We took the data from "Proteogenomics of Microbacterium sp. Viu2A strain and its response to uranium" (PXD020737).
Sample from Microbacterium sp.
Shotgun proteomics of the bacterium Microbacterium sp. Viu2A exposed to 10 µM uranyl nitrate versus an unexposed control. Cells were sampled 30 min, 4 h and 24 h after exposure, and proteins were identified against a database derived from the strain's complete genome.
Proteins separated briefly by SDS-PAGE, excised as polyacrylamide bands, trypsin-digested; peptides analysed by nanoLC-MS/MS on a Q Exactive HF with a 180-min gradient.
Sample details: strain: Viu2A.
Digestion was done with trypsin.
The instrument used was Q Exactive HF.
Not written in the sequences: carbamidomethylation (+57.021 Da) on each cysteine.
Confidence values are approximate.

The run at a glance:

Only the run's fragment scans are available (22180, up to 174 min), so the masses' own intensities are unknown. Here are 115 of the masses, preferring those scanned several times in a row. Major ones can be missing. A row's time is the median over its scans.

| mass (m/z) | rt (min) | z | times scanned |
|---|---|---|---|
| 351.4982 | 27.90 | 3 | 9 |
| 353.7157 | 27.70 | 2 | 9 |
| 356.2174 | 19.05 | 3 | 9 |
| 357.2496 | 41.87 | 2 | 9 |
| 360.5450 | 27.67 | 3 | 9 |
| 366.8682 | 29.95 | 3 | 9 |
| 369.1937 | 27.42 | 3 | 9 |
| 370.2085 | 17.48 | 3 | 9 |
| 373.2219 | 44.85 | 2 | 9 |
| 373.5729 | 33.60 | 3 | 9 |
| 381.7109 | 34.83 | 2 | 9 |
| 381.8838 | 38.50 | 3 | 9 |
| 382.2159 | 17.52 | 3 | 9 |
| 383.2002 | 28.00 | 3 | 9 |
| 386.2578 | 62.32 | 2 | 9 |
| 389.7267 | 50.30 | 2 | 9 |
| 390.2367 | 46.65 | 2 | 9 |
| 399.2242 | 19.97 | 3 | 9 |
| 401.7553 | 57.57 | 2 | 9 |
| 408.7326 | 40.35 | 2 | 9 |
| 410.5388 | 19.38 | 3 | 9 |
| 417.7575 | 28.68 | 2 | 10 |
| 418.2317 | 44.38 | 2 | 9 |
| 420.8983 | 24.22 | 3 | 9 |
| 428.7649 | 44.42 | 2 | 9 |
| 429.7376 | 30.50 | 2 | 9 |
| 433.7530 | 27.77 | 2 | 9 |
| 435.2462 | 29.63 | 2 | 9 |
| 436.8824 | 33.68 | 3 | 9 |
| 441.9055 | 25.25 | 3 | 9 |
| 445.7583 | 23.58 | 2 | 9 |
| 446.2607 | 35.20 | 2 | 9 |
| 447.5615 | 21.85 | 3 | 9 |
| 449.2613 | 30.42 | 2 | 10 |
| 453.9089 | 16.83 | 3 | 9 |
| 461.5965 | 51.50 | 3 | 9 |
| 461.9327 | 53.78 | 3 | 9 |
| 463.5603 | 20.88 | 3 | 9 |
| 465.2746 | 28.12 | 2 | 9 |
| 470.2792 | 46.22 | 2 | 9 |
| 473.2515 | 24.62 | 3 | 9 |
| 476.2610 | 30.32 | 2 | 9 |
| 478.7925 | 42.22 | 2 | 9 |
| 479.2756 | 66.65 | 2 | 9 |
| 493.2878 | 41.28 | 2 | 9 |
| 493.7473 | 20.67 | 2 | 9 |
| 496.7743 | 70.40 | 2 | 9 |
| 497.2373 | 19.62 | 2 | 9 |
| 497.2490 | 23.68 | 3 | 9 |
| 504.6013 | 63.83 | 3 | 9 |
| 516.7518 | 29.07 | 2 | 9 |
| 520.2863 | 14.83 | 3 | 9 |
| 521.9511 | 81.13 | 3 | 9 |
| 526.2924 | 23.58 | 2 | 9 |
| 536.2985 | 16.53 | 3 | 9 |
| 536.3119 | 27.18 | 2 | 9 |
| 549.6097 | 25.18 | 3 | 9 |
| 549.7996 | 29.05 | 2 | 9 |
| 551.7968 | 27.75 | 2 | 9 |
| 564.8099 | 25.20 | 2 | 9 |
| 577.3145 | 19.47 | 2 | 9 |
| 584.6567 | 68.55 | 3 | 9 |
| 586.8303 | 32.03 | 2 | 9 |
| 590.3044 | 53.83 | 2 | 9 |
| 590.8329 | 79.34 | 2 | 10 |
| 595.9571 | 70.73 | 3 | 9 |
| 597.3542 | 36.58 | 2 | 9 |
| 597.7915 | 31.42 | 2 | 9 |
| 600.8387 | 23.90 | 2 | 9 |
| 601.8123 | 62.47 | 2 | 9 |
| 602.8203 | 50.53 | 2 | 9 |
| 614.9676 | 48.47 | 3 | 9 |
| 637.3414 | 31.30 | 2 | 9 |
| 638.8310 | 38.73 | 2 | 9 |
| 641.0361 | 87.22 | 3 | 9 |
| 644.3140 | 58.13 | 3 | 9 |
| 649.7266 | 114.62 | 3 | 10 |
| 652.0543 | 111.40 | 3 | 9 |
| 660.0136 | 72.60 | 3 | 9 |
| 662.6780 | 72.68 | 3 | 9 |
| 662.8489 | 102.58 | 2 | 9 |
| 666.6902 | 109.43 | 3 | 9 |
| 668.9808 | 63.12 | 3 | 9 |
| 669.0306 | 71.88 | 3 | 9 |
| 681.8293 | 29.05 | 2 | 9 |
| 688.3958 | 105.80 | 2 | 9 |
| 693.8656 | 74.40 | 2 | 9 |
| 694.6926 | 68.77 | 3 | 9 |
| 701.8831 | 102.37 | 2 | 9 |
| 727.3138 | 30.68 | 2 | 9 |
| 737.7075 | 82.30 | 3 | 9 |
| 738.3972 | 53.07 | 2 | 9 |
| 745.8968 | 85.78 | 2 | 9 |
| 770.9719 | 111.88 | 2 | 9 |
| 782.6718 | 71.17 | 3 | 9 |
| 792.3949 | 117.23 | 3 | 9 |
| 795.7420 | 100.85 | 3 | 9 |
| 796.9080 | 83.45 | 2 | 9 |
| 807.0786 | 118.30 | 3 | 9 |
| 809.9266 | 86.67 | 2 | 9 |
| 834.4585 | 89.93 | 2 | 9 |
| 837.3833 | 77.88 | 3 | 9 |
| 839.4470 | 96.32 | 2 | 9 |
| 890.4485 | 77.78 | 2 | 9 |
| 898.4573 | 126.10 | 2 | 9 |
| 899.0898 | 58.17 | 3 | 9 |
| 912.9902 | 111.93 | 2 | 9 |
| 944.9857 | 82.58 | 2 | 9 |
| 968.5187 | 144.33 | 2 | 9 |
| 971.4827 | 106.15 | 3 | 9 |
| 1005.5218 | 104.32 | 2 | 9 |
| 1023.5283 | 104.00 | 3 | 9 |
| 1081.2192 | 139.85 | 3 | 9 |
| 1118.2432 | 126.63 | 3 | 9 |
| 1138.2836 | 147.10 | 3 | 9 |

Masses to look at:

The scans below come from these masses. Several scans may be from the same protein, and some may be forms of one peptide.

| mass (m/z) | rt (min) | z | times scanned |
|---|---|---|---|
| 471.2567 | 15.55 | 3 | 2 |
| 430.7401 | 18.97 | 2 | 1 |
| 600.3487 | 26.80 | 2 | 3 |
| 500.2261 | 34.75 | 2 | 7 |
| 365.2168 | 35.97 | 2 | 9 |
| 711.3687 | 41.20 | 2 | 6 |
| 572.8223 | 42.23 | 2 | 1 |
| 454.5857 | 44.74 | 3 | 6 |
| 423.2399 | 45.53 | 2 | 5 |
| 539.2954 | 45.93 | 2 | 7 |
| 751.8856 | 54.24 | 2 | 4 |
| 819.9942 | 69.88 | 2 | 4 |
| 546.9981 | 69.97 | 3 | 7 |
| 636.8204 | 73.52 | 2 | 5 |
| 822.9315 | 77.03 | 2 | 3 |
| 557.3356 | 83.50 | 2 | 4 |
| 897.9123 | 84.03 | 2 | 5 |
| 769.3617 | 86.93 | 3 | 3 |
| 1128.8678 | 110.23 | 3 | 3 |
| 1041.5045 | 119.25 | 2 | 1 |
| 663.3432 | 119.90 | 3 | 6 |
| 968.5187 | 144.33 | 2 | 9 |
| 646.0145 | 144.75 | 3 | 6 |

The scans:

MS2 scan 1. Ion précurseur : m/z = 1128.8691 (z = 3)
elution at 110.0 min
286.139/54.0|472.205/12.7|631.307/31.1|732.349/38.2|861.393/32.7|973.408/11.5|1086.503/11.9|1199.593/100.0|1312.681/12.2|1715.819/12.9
Fragment ions:
631.307  y5
732.349  y6 +T
861.393  y7 +E
1199.593  y11
1312.681  y12 +I
286.139  b3 +DAV
973.408  b10
1086.503  b11 +I
Top candidate: DAVVDASADEIVEEQVADESIAPAVETPEETR (prob. 0.90)
Source protein: Preprotein translocase subunit YajC (NMQ05_08695, A0ACD4BAZ3, Microbacterium maritypicum)

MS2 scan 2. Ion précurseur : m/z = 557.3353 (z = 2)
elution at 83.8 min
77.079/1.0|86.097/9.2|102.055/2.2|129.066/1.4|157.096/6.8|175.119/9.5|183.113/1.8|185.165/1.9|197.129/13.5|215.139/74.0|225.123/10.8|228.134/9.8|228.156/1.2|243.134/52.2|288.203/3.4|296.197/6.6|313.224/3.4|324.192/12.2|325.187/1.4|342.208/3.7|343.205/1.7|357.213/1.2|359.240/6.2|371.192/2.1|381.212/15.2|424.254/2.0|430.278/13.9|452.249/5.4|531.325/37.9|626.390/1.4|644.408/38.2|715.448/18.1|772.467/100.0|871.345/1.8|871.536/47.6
Fragment ions:
175.119  y1 +R
288.203  y2 +I
359.240  y3 +A
430.278  y4 +A
531.325  y5 +T
644.408  y6 +L
715.448  y7 +A
772.467  y8 +G
871.536  y9 +V
243.134  b2 +EL
225.123  b2-H2O
324.192  b3-H2O
381.212  b4-H2O
452.249  b5-H2O
102.055  a1
215.139  a2
129.066  internal-GA
157.096  internal-VG
228.134  internal-VGA
357.213  internal-ALTA
86.097  imm. L/I
Top candidate: ELVGALTAAIR (prob. 0.99)
Source protein: Uncharacterized protein (MLI01_26230, A0A4Y4B7H5, Microbacterium maritypicum)

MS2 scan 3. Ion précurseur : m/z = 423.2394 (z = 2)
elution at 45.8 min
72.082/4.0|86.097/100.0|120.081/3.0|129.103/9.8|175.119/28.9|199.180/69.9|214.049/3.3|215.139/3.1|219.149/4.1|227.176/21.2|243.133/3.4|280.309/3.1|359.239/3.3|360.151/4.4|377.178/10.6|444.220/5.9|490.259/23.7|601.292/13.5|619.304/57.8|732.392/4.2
Fragment ions:
175.119  y1 +R
377.178  y3 +SD
490.259  y4 +I
619.304  y5 +E
732.392  y6 +L
227.176  b2 +LL
360.151  y3-NH3
601.292  y5-H2O
199.180  a2
215.139  internal-LE-CO
243.133  internal-LE
86.097  imm. L/I
Top candidate: LLEISDR (prob. 0.95); else LIEISDR (prob. 0.05)
Source protein: Cell division protein FtsZ (ftsZ, A0ACD4BA80, Microbacterium maritypicum)

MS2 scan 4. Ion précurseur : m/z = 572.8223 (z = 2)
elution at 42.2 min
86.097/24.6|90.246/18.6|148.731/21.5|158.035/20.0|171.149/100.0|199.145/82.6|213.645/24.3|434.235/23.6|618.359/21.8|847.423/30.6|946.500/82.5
Fragment ions:
434.235  y4
618.359  y6 +LA
847.423  y8 +ND
946.500  y9 +V
199.145  b2 +VV
171.149  a2
86.097  imm. L/I
Top candidate: VVVNDLAGTTR (prob. 0.90)
Source protein: GTPase Der (der, A0A4Y4BCM1, Microbacterium maritypicum)

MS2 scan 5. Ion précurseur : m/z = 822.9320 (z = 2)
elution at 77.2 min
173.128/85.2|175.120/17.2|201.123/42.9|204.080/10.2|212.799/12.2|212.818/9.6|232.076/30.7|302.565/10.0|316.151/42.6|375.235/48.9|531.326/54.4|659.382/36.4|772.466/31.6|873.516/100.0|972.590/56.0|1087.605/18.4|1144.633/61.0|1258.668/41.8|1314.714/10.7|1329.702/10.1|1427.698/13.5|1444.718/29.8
Fragment ions:
175.120  y1 +R
375.235  y3 +SL
531.326  y5 +GV
659.382  y6 +Q
772.466  y7 +L
873.516  y8 +T
972.590  y9 +V
1087.605  y10 +D
1144.633  y11 +G
1258.668  y12 +N
1329.702  y13 +A
1444.718  y14 +D
201.123  b2 +SI
316.151  b3 +D
1427.698  y14-NH3
173.128  a2
Top candidate: SIDANGDVTLQGVSLR (prob. 0.99)
Source protein: adenosine deaminase (add1, A0A4Y4B7Y2, Microbacterium maritypicum)

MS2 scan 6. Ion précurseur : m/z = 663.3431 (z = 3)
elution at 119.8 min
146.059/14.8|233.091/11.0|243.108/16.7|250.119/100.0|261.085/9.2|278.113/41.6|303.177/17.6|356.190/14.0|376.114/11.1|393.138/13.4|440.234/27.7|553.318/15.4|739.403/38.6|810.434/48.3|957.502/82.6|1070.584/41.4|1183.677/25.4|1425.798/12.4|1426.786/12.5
Fragment ions:
303.177  y2 +QR
440.234  y3 +H
553.318  y4 +L
739.403  y5 +W
810.434  y6 +A
957.502  y7 +F
1070.584  y8 +L
1183.677  y9 +L
278.113  b2 +NY
393.138  b3 +D
261.085  b2-NH3
376.114  b3-NH3
250.119  a2
243.108  internal-GGQ
356.190  internal-GGQL
Top candidate: NYDAVGGQLLFAWLHQR (prob. 0.80); else NYDGLGGQLLFAWLHQR (prob. 0.15)
Source protein: Uncharacterized protein (MLI01_26230, A0A4Y4B7H5, Microbacterium maritypicum), if the peptide is right

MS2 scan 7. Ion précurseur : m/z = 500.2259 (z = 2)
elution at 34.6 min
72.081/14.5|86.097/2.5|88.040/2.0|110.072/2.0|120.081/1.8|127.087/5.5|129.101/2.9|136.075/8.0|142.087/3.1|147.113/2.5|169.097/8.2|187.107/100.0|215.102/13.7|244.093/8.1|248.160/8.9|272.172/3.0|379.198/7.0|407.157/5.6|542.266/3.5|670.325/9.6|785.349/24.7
Fragment ions:
147.113  y1 +K
248.160  y2 +T
379.198  y3 +M
542.266  y4 +Y
670.325  y6 +GA
785.349  y7 +D
215.102  b2 +DV
129.101  y1-H2O
88.040  a1
187.107  a2
244.093  internal-DGA
407.157  internal-DGAY
72.081  imm. V
136.075  imm. Y
Top candidate: DVDGAYMTK (prob. 0.99)
Source protein: Keratin, type II cytoskeletal 1 (KRT1, P04264, Homo sapiens) (or a close relative), a common contaminant

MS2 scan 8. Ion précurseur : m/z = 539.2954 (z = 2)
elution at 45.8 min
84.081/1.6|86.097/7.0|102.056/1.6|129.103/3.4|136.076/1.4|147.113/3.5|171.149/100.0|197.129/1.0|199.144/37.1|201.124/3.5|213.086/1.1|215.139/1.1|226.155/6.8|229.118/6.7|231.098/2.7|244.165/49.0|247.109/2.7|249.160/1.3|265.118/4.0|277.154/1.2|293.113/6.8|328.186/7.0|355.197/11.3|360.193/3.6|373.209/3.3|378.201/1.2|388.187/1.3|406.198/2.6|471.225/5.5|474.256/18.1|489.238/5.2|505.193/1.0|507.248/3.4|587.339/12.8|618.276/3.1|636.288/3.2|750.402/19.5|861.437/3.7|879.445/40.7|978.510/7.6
Fragment ions:
147.113  y1 +K
244.165  y2 +P
373.209  y3 +E
474.256  y4 +T
587.339  y5 +I
750.402  y6 +Y
879.445  y7 +E
978.510  y8 +V
199.144  b2 +VV
328.186  b3 +E
129.103  y1-H2O
226.155  y2-H2O
355.197  y3-H2O
229.118  y4-NH3²⁺
861.437  y7-H2O
171.149  a2
197.129  internal-IT-H2O
213.086  internal-TE-H2O
215.139  internal-IT
231.098  internal-TE
249.160  internal-YI-CO
265.118  internal-EY-CO
277.154  internal-YI
293.113  internal-EY
360.193  internal-YIT-H2O
378.201  internal-YIT
388.187  internal-EYI-H2O
406.198  internal-EYI
507.248  internal-EYIT
84.081  imm. K-NH3
86.097  imm. L/I
102.056  imm. E
136.076  imm. Y
Top candidate: VVEYITEPK (prob. 0.99)
Source protein: Ribonuclease E (F6W70_09845, A0AAD3X5V5, Microbacterium maritypicum)

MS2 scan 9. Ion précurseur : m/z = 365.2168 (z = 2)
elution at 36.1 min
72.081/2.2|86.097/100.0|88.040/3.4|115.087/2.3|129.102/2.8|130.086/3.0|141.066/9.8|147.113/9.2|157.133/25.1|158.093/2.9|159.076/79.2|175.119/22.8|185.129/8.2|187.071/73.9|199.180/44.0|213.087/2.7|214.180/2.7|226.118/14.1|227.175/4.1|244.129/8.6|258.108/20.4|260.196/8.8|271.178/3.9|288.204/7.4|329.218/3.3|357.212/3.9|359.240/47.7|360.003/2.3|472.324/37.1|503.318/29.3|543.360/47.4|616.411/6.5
Fragment ions:
175.119  y1 +R
288.204  y2 +I
359.240  y3 +A
472.324  y4 +I
543.360  y5 +A
187.071  b2 +DA
258.108  b3 +A
158.093  y1-NH3
271.178  y2-NH3
88.040  a1
159.076  a2
157.133  internal-AI-CO
185.129  internal-AI
86.097  imm. L/I
Top candidate: DAAIAIR (prob. 0.99)
Source protein: Uncharacterized protein (MLI01_26230, A0A4Y4B7H5, Microbacterium maritypicum)

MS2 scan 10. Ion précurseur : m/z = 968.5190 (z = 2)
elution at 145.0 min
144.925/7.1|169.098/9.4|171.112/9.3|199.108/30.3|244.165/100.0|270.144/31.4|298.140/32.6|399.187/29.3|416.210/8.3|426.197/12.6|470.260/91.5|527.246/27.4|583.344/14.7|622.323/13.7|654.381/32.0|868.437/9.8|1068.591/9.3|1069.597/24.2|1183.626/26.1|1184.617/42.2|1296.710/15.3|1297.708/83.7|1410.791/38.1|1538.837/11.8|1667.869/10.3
Fragment ions:
244.165  y2 +PK
470.260  y4 +PE
583.344  y5 +L
654.381  y6 +A
1068.591  y10
1183.626  y11 +D
1296.710  y12 +L
199.108  b2 +TP
270.144  b3 +A
399.187  b4 +E
527.246  b5 +Q
868.437  b8 +LLD
622.323  b6-H2O
171.112  a2
169.098  internal-PA
298.140  internal-PAE
426.197  internal-PAEQ
Top candidate: TPAEQLLDSVLDALPEPK (prob. 0.99)
Source protein: Ribonuclease E (F6W70_09845, A0AAD3X5V5, Microbacterium maritypicum)

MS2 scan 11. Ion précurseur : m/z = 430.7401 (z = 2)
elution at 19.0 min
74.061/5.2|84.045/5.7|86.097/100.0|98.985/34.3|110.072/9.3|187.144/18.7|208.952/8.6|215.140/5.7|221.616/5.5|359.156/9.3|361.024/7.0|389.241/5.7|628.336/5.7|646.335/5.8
Fragment ions:
389.241  y3 +IEK
646.335  y5 +EQ
215.140  b2 +IT
628.336  y5-H2O
187.144  a2
359.156  internal-TEQ
74.061  imm. T
84.045  imm. E-H2O
86.097  imm. L/I
Top candidate: ITEQIEK (prob. 0.70); else none of these (prob. 0.30)
Source protein: Ribonuclease E (F6W70_09845, A0AAD3X5V5, Microbacterium maritypicum), if the peptide is right

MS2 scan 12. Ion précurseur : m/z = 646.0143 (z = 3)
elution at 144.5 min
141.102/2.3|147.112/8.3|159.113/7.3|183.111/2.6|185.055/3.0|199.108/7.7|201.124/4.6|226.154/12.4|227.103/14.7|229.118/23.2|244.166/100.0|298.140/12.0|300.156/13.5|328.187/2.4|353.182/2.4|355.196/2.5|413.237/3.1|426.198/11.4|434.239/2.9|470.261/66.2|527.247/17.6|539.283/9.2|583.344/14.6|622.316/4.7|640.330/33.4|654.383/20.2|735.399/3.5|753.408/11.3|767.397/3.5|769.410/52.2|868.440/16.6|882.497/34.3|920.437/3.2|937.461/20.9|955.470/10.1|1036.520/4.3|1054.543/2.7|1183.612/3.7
The same neutral mass as scan 10, in a different charge state. Shared peaks include scan 10's b2, b5, b8, y2, y4, y5, y6 and y11.
Fragment ions:
147.112  y1 +K
244.166  y2 +P
470.261  y4 +PE
583.344  y5 +L
654.383  y6 +A
769.410  y7 +D
882.497  y8 +L
1183.612  y11 +DSV
199.108  b2 +TP
527.247  b5 +AEQ
640.330  b6 +L
753.408  b7 +L
868.440  b8 +D
955.470  b9 +S
1054.543  b10 +V
226.154  y2-H2O
355.196  y3-H2O
622.316  b6-H2O
735.399  b7-H2O
937.461  b9-H2O
1036.520  b10-H2O
201.124  internal-LD-CO
227.103  internal-PE
229.118  internal-LD
298.140  internal-PAE
300.156  internal-LDA
328.187  internal-VLD
413.237  internal-LDAL
426.198  internal-PAEQ
539.283  internal-PAEQL
Top candidate: TPAEQLLDSVLDALPEPK (prob. 0.99)
Source protein: Ribonuclease E (F6W70_09845, A0AAD3X5V5, Microbacterium maritypicum)

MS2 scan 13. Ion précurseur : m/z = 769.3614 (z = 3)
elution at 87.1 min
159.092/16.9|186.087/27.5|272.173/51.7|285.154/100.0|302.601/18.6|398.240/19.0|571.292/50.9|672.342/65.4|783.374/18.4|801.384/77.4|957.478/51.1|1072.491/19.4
Fragment ions:
272.173  y2 +PR
571.292  y5 +GNQ
672.342  y6 +T
801.384  y7 +E
957.478  y9 +GV
1072.491  y10 +D
186.087  b2 +NA
285.154  b3 +V
398.240  b4 +L
783.374  y7-H2O
159.092  imm. W
Top candidate: NAVLYSGEVDWDGVETGNQPR (prob. 0.90)
Source protein: Ribonuclease E (F6W70_09845, A0AAD3X5V5, Microbacterium maritypicum)

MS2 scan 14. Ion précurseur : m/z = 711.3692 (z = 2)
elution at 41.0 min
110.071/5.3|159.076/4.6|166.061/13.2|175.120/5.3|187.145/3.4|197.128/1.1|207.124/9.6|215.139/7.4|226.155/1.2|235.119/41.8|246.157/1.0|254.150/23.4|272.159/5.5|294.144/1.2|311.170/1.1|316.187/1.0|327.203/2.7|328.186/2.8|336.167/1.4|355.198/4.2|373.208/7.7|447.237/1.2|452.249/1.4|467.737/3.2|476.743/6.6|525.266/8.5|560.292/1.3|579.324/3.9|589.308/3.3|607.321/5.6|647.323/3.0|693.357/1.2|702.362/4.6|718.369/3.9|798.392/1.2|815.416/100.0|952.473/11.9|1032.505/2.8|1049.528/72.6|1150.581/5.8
Fragment ions:
175.120  y1 +R
246.157  y2 +A
560.292  y4 +QW
647.323  y5 +S
718.369  y6 +A
815.416  y7 +P
952.473  y8 +H
476.743  y8²⁺
1049.528  y9 +P
525.266  y9²⁺
1150.581  y10 +T
159.076  b2 +GT
272.159  b3 +L
373.208  b4 +T
607.321  b6 +PH
798.392  y7-NH3
467.737  y8-H2O²⁺
1032.505  y9-NH3
254.150  b3-H2O
355.198  b4-H2O
452.249  b5-H2O
589.308  b6-H2O
579.324  a6
702.362  p-H2O²⁺
187.145  internal-TL-CO
197.128  internal-TL-H2O
207.124  internal-PH-CO
215.139  internal-TL
235.119  internal-PH
316.187  internal-TLT
336.167  internal-TPH
110.071  imm. H
Top candidate: GTLTPHPASQWAR (prob. 0.99)
Source protein: Uncharacterized protein (MLI01_26230, A0A4Y4B7H5, Microbacterium maritypicum)

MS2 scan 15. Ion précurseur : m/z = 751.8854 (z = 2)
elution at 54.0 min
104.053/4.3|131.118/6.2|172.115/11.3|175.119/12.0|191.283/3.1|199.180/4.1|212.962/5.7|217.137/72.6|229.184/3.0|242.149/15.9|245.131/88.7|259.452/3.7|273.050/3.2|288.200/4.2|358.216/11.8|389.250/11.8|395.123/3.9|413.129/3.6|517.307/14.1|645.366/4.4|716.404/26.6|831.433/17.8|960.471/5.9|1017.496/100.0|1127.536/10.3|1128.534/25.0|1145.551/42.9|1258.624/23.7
Fragment ions:
175.119  y1 +R
288.200  y2 +I
389.250  y3 +T
517.307  y4 +Q
645.366  y5 +Q
716.404  y6 +A
831.433  y7 +D
960.471  y8 +E
1017.496  y9 +G
1145.551  y10 +Q
1258.624  y11 +I
245.131  b2 +ML
358.216  b3 +I
1127.536  y10-H2O
1128.534  y10-NH3
217.137  a2
242.149  internal-IQ
104.053  imm. M
Top candidate: MLIQGEDAQQTIR (prob. 0.99)
Source protein: Ribonuclease E (F6W70_09845, A0AAD3X5V5, Microbacterium maritypicum)

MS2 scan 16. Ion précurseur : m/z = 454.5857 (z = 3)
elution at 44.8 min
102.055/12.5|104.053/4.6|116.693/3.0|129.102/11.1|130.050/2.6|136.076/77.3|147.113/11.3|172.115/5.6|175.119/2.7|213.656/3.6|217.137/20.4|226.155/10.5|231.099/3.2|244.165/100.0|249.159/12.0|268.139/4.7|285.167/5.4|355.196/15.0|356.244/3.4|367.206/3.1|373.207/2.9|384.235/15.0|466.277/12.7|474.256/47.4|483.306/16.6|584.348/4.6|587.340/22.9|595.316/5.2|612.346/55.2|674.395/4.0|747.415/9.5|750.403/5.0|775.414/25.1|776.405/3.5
Compared with scan 8, the neutral mass is about 284.16 Da heavier. Recurring here: scan 8's y1, y2, y3, y4, y5 and y6. Shifted by that mass: that scan's b2 to 483.306 (b4 here), b3 to 612.346 (b5 here).
Fragment ions:
147.113  y1 +K
244.165  y2 +P
373.207  y3 +E
474.256  y4 +T
587.340  y5 +I
750.403  y6 +Y
285.167  b2 +QR
384.235  b3 +V
483.306  b4 +V
612.346  b5 +E
775.414  b6 +Y
129.102  y1-H2O
226.155  y2-H2O
355.196  y3-H2O
268.139  b2-NH3
367.206  b3-NH3
466.277  b4-NH3
595.316  b5-NH3
356.244  a3
584.348  a5
747.415  a6
231.099  internal-TE
102.055  imm. E
136.076  imm. Y
Top candidate: QRVVEYITEPK (prob. 0.99)
Source protein: Ribonuclease E (F6W70_09845, A0AAD3X5V5, Microbacterium maritypicum)

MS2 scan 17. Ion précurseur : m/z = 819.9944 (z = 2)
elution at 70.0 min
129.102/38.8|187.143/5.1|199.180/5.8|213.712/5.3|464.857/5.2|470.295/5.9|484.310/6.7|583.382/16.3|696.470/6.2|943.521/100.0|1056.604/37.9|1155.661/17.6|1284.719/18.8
Fragment ions:
943.521  y9
1056.604  y10 +L
1155.661  y11 +V
1284.719  y12 +E
484.310  b4
583.382  b5 +V
696.470  b6 +L
199.180  a2
470.295  internal-LKEV
Top candidate: ILKEVLPESSGVIVR (prob. 0.90)
Source protein: Ribonuclease E (F6W70_09845, A0AAD3X5V5, Microbacterium maritypicum)

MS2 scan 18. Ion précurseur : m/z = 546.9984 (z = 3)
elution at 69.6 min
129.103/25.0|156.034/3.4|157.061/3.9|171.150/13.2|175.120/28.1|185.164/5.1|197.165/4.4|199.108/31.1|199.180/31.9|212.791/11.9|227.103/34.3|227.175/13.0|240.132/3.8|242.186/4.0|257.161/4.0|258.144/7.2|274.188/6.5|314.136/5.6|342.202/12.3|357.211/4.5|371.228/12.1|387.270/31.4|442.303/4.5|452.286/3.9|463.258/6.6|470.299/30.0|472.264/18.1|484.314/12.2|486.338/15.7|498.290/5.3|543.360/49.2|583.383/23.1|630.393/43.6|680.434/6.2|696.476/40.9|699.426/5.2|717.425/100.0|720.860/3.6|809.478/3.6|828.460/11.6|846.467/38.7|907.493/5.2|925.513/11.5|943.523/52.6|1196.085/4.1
The same neutral mass as scan 17, at another charge and at about the same time. Recurring here: that scan's b4, b5, b6 and y9.
Fragment ions:
175.120  y1 +R
274.188  y2 +V
387.270  y3 +I
486.338  y4 +V
543.360  y5 +G
630.393  y6 +S
717.425  y7 +S
846.467  y8 +E
943.523  y9 +P
472.264  y9²⁺
227.175  b2 +IL
484.314  b4 +KE
583.383  b5 +V
696.476  b6 +L
257.161  y2-NH3
828.460  y8-H2O
925.513  y9-H2O
463.258  y9-H2O²⁺
199.180  a2
199.108  internal-PE-CO
227.103  internal-PE
242.186  internal-LK
258.144  internal-KE
314.136  internal-PES
342.202  internal-EVL
357.211  internal-KEV
371.228  internal-LKE
470.299  internal-LKEV
Top candidate: ILKEVLPESSGVIVR (prob. 0.99)
Source protein: Ribonuclease E (F6W70_09845, A0AAD3X5V5, Microbacterium maritypicum)

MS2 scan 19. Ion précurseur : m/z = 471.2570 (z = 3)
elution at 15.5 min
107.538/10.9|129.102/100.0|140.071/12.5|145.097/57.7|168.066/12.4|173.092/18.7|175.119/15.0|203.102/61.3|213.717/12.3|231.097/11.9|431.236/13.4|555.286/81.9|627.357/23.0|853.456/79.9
Fragment ions:
175.119  y1 +R
431.236  y3 +QQ
627.357  y5 +PV
853.456  y7 +PE
231.097  b2 +TE
203.102  a2
Top candidate: TETVKPEPVQQR (prob. 0.99)
Source protein: Cell division protein FtsZ (ftsZ, A0ACD4BA80, Microbacterium maritypicum)

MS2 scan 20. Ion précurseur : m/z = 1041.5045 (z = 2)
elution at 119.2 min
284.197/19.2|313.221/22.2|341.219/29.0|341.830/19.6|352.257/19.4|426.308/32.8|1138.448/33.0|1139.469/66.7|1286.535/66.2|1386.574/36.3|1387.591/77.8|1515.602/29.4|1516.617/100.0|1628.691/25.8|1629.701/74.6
Fragment ions:
1138.448  y10
1386.574  y12 +TF
1515.602  y13 +E
1628.691  y14 +L
284.197  b3 +LGL
341.219  b4 +G
313.221  a4
Top candidate: LGLGLLETFSEACEVCAGR (prob. 0.90)
Source protein: Ribonuclease E (F6W70_09845, A0AAD3X5V5, Microbacterium maritypicum)

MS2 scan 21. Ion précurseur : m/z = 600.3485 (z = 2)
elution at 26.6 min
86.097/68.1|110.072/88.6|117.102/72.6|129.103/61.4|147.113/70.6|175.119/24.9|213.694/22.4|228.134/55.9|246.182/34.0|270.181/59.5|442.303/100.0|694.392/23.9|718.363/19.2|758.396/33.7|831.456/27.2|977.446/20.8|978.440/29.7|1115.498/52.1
Fragment ions:
147.113  y1 +K
246.182  y2 +V
442.303  y4 +PV
694.392  y6 +HD
831.456  y7 +H
270.181  b3 +GVI
758.396  b7
129.103  a2
86.097  imm. L/I
110.072  imm. H
Top candidate: GVIVHHDPVVK (prob. 0.99)
Source protein: Ribonuclease E (F6W70_09845, A0AAD3X5V5, Microbacterium maritypicum)

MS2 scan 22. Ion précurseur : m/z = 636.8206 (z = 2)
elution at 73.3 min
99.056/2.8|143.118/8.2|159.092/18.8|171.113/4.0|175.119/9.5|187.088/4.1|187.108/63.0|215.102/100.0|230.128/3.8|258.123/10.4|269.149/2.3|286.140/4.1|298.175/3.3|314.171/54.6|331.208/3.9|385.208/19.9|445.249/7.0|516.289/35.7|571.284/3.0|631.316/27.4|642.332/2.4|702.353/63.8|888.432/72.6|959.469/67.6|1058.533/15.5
Fragment ions:
175.119  y1 +R
331.208  y3 +GV
445.249  y4 +N
516.289  y5 +A
631.316  y6 +D
702.353  y7 +A
888.432  y8 +W
959.469  y9 +A
1058.533  y10 +V
215.102  b2 +DV
314.171  b3 +V
385.208  b4 +A
571.284  b5 +W
187.108  a2
143.118  internal-VA-CO
171.113  internal-VA
230.128  internal-AW-CO
258.123  internal-AW
159.092  imm. W
Top candidate: DVVAWADANGVR (prob. 0.99)
Source protein: 2,5-diketo-D-gluconic acid reductase (MLI01_06650, A0A4Y4B5M7, Microbacterium maritypicum)

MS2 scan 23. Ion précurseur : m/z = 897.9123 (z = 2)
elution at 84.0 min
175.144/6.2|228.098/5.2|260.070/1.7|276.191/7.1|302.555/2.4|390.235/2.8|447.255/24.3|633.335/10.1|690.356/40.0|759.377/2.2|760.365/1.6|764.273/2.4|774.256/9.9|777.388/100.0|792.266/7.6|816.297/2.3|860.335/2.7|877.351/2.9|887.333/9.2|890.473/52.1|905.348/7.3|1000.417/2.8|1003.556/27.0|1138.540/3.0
Fragment ions: nothing assigned
Top candidate: unidentified

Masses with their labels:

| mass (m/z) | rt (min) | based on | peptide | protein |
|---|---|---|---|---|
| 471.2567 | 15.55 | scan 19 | TETVKPEPVQQR | ftsZ |
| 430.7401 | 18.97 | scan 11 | ITEQIEK (uncertain) | Ribonuclease E (A0AAD3X5V5), if the peptide is right |
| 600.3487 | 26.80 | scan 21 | GVIVHHDPVVK | Ribonuclease E (A0AAD3X5V5) |
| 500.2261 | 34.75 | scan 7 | DVDGAYMTK | KRT1 of Homo sapiens (or a close relative), a contaminant |
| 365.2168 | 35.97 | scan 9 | DAAIAIR | Uncharacterized protein (A0A4Y4B7H5) |
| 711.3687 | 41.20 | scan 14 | GTLTPHPASQWAR | Uncharacterized protein (A0A4Y4B7H5) |
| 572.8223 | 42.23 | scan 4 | VVVNDLAGTTR | der |
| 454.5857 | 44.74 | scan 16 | QRVVEYITEPK | Ribonuclease E (A0AAD3X5V5) |
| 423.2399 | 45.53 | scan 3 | LLEISDR | ftsZ |
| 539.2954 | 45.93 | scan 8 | VVEYITEPK | Ribonuclease E (A0AAD3X5V5) |
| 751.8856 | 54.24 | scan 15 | MLIQGEDAQQTIR | Ribonuclease E (A0AAD3X5V5) |
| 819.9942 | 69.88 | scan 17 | ILKEVLPESSGVIVR | Ribonuclease E (A0AAD3X5V5) |
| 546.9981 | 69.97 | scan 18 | ILKEVLPESSGVIVR | Ribonuclease E (A0AAD3X5V5) |
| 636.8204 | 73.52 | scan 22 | DVVAWADANGVR | 2,5-diketo-D-gluconic acid reductase (A0A4Y4B5M7) |
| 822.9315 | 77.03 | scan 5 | SIDANGDVTLQGVSLR | add1 |
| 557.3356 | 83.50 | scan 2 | ELVGALTAAIR | Uncharacterized protein (A0A4Y4B7H5) |
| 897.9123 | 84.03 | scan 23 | unlabelled | - |
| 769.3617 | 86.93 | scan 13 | NAVLYSGEVDWDGVETGNQPR | Ribonuclease E (A0AAD3X5V5) |
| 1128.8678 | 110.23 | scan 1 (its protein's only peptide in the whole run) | DAVVDASADEIVEEQVADESIAPAVETPEETR | Preprotein translocase subunit YajC (A0ACD4BAZ3) (rests on one peptide) |
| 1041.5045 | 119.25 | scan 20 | LGLGLLETFSEACEVCAGR | Ribonuclease E (A0AAD3X5V5) |
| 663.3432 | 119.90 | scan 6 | NYDAVGGQLLFAWLHQR (uncertain) | Uncharacterized protein (A0A4Y4B7H5), if the peptide is right |
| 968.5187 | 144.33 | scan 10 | TPAEQLLDSVLDALPEPK | Ribonuclease E (A0AAD3X5V5) |
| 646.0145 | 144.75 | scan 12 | TPAEQLLDSVLDALPEPK | Ribonuclease E (A0AAD3X5V5) |

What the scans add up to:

- Scans 2, 9 and 14: 3 peptides of Uncharacterized protein (MLI01_26230, A0A4Y4B7H5, Microbacterium maritypicum). These scans cover residues 38-44, 64-74 and 416-428 of its 479 residues. Scan 6 may belong here too.
- Scans 3 and 19: 2 peptides of Cell division protein FtsZ (ftsZ, A0ACD4BA80, Microbacterium maritypicum). These scans cover residues 166-172 and 347-358 of its 380 residues.
- Scans 8, 10, 12, 13, 15, 16, 17, 18, 20 and 21: 8 peptides of Ribonuclease E (F6W70_09845, A0AAD3X5V5, Microbacterium maritypicum). These scans cover residues 235-245, 349-369, 434-448, 508-520, 671-700 and 809-826 of its 864 residues. Scan 11 may belong here too.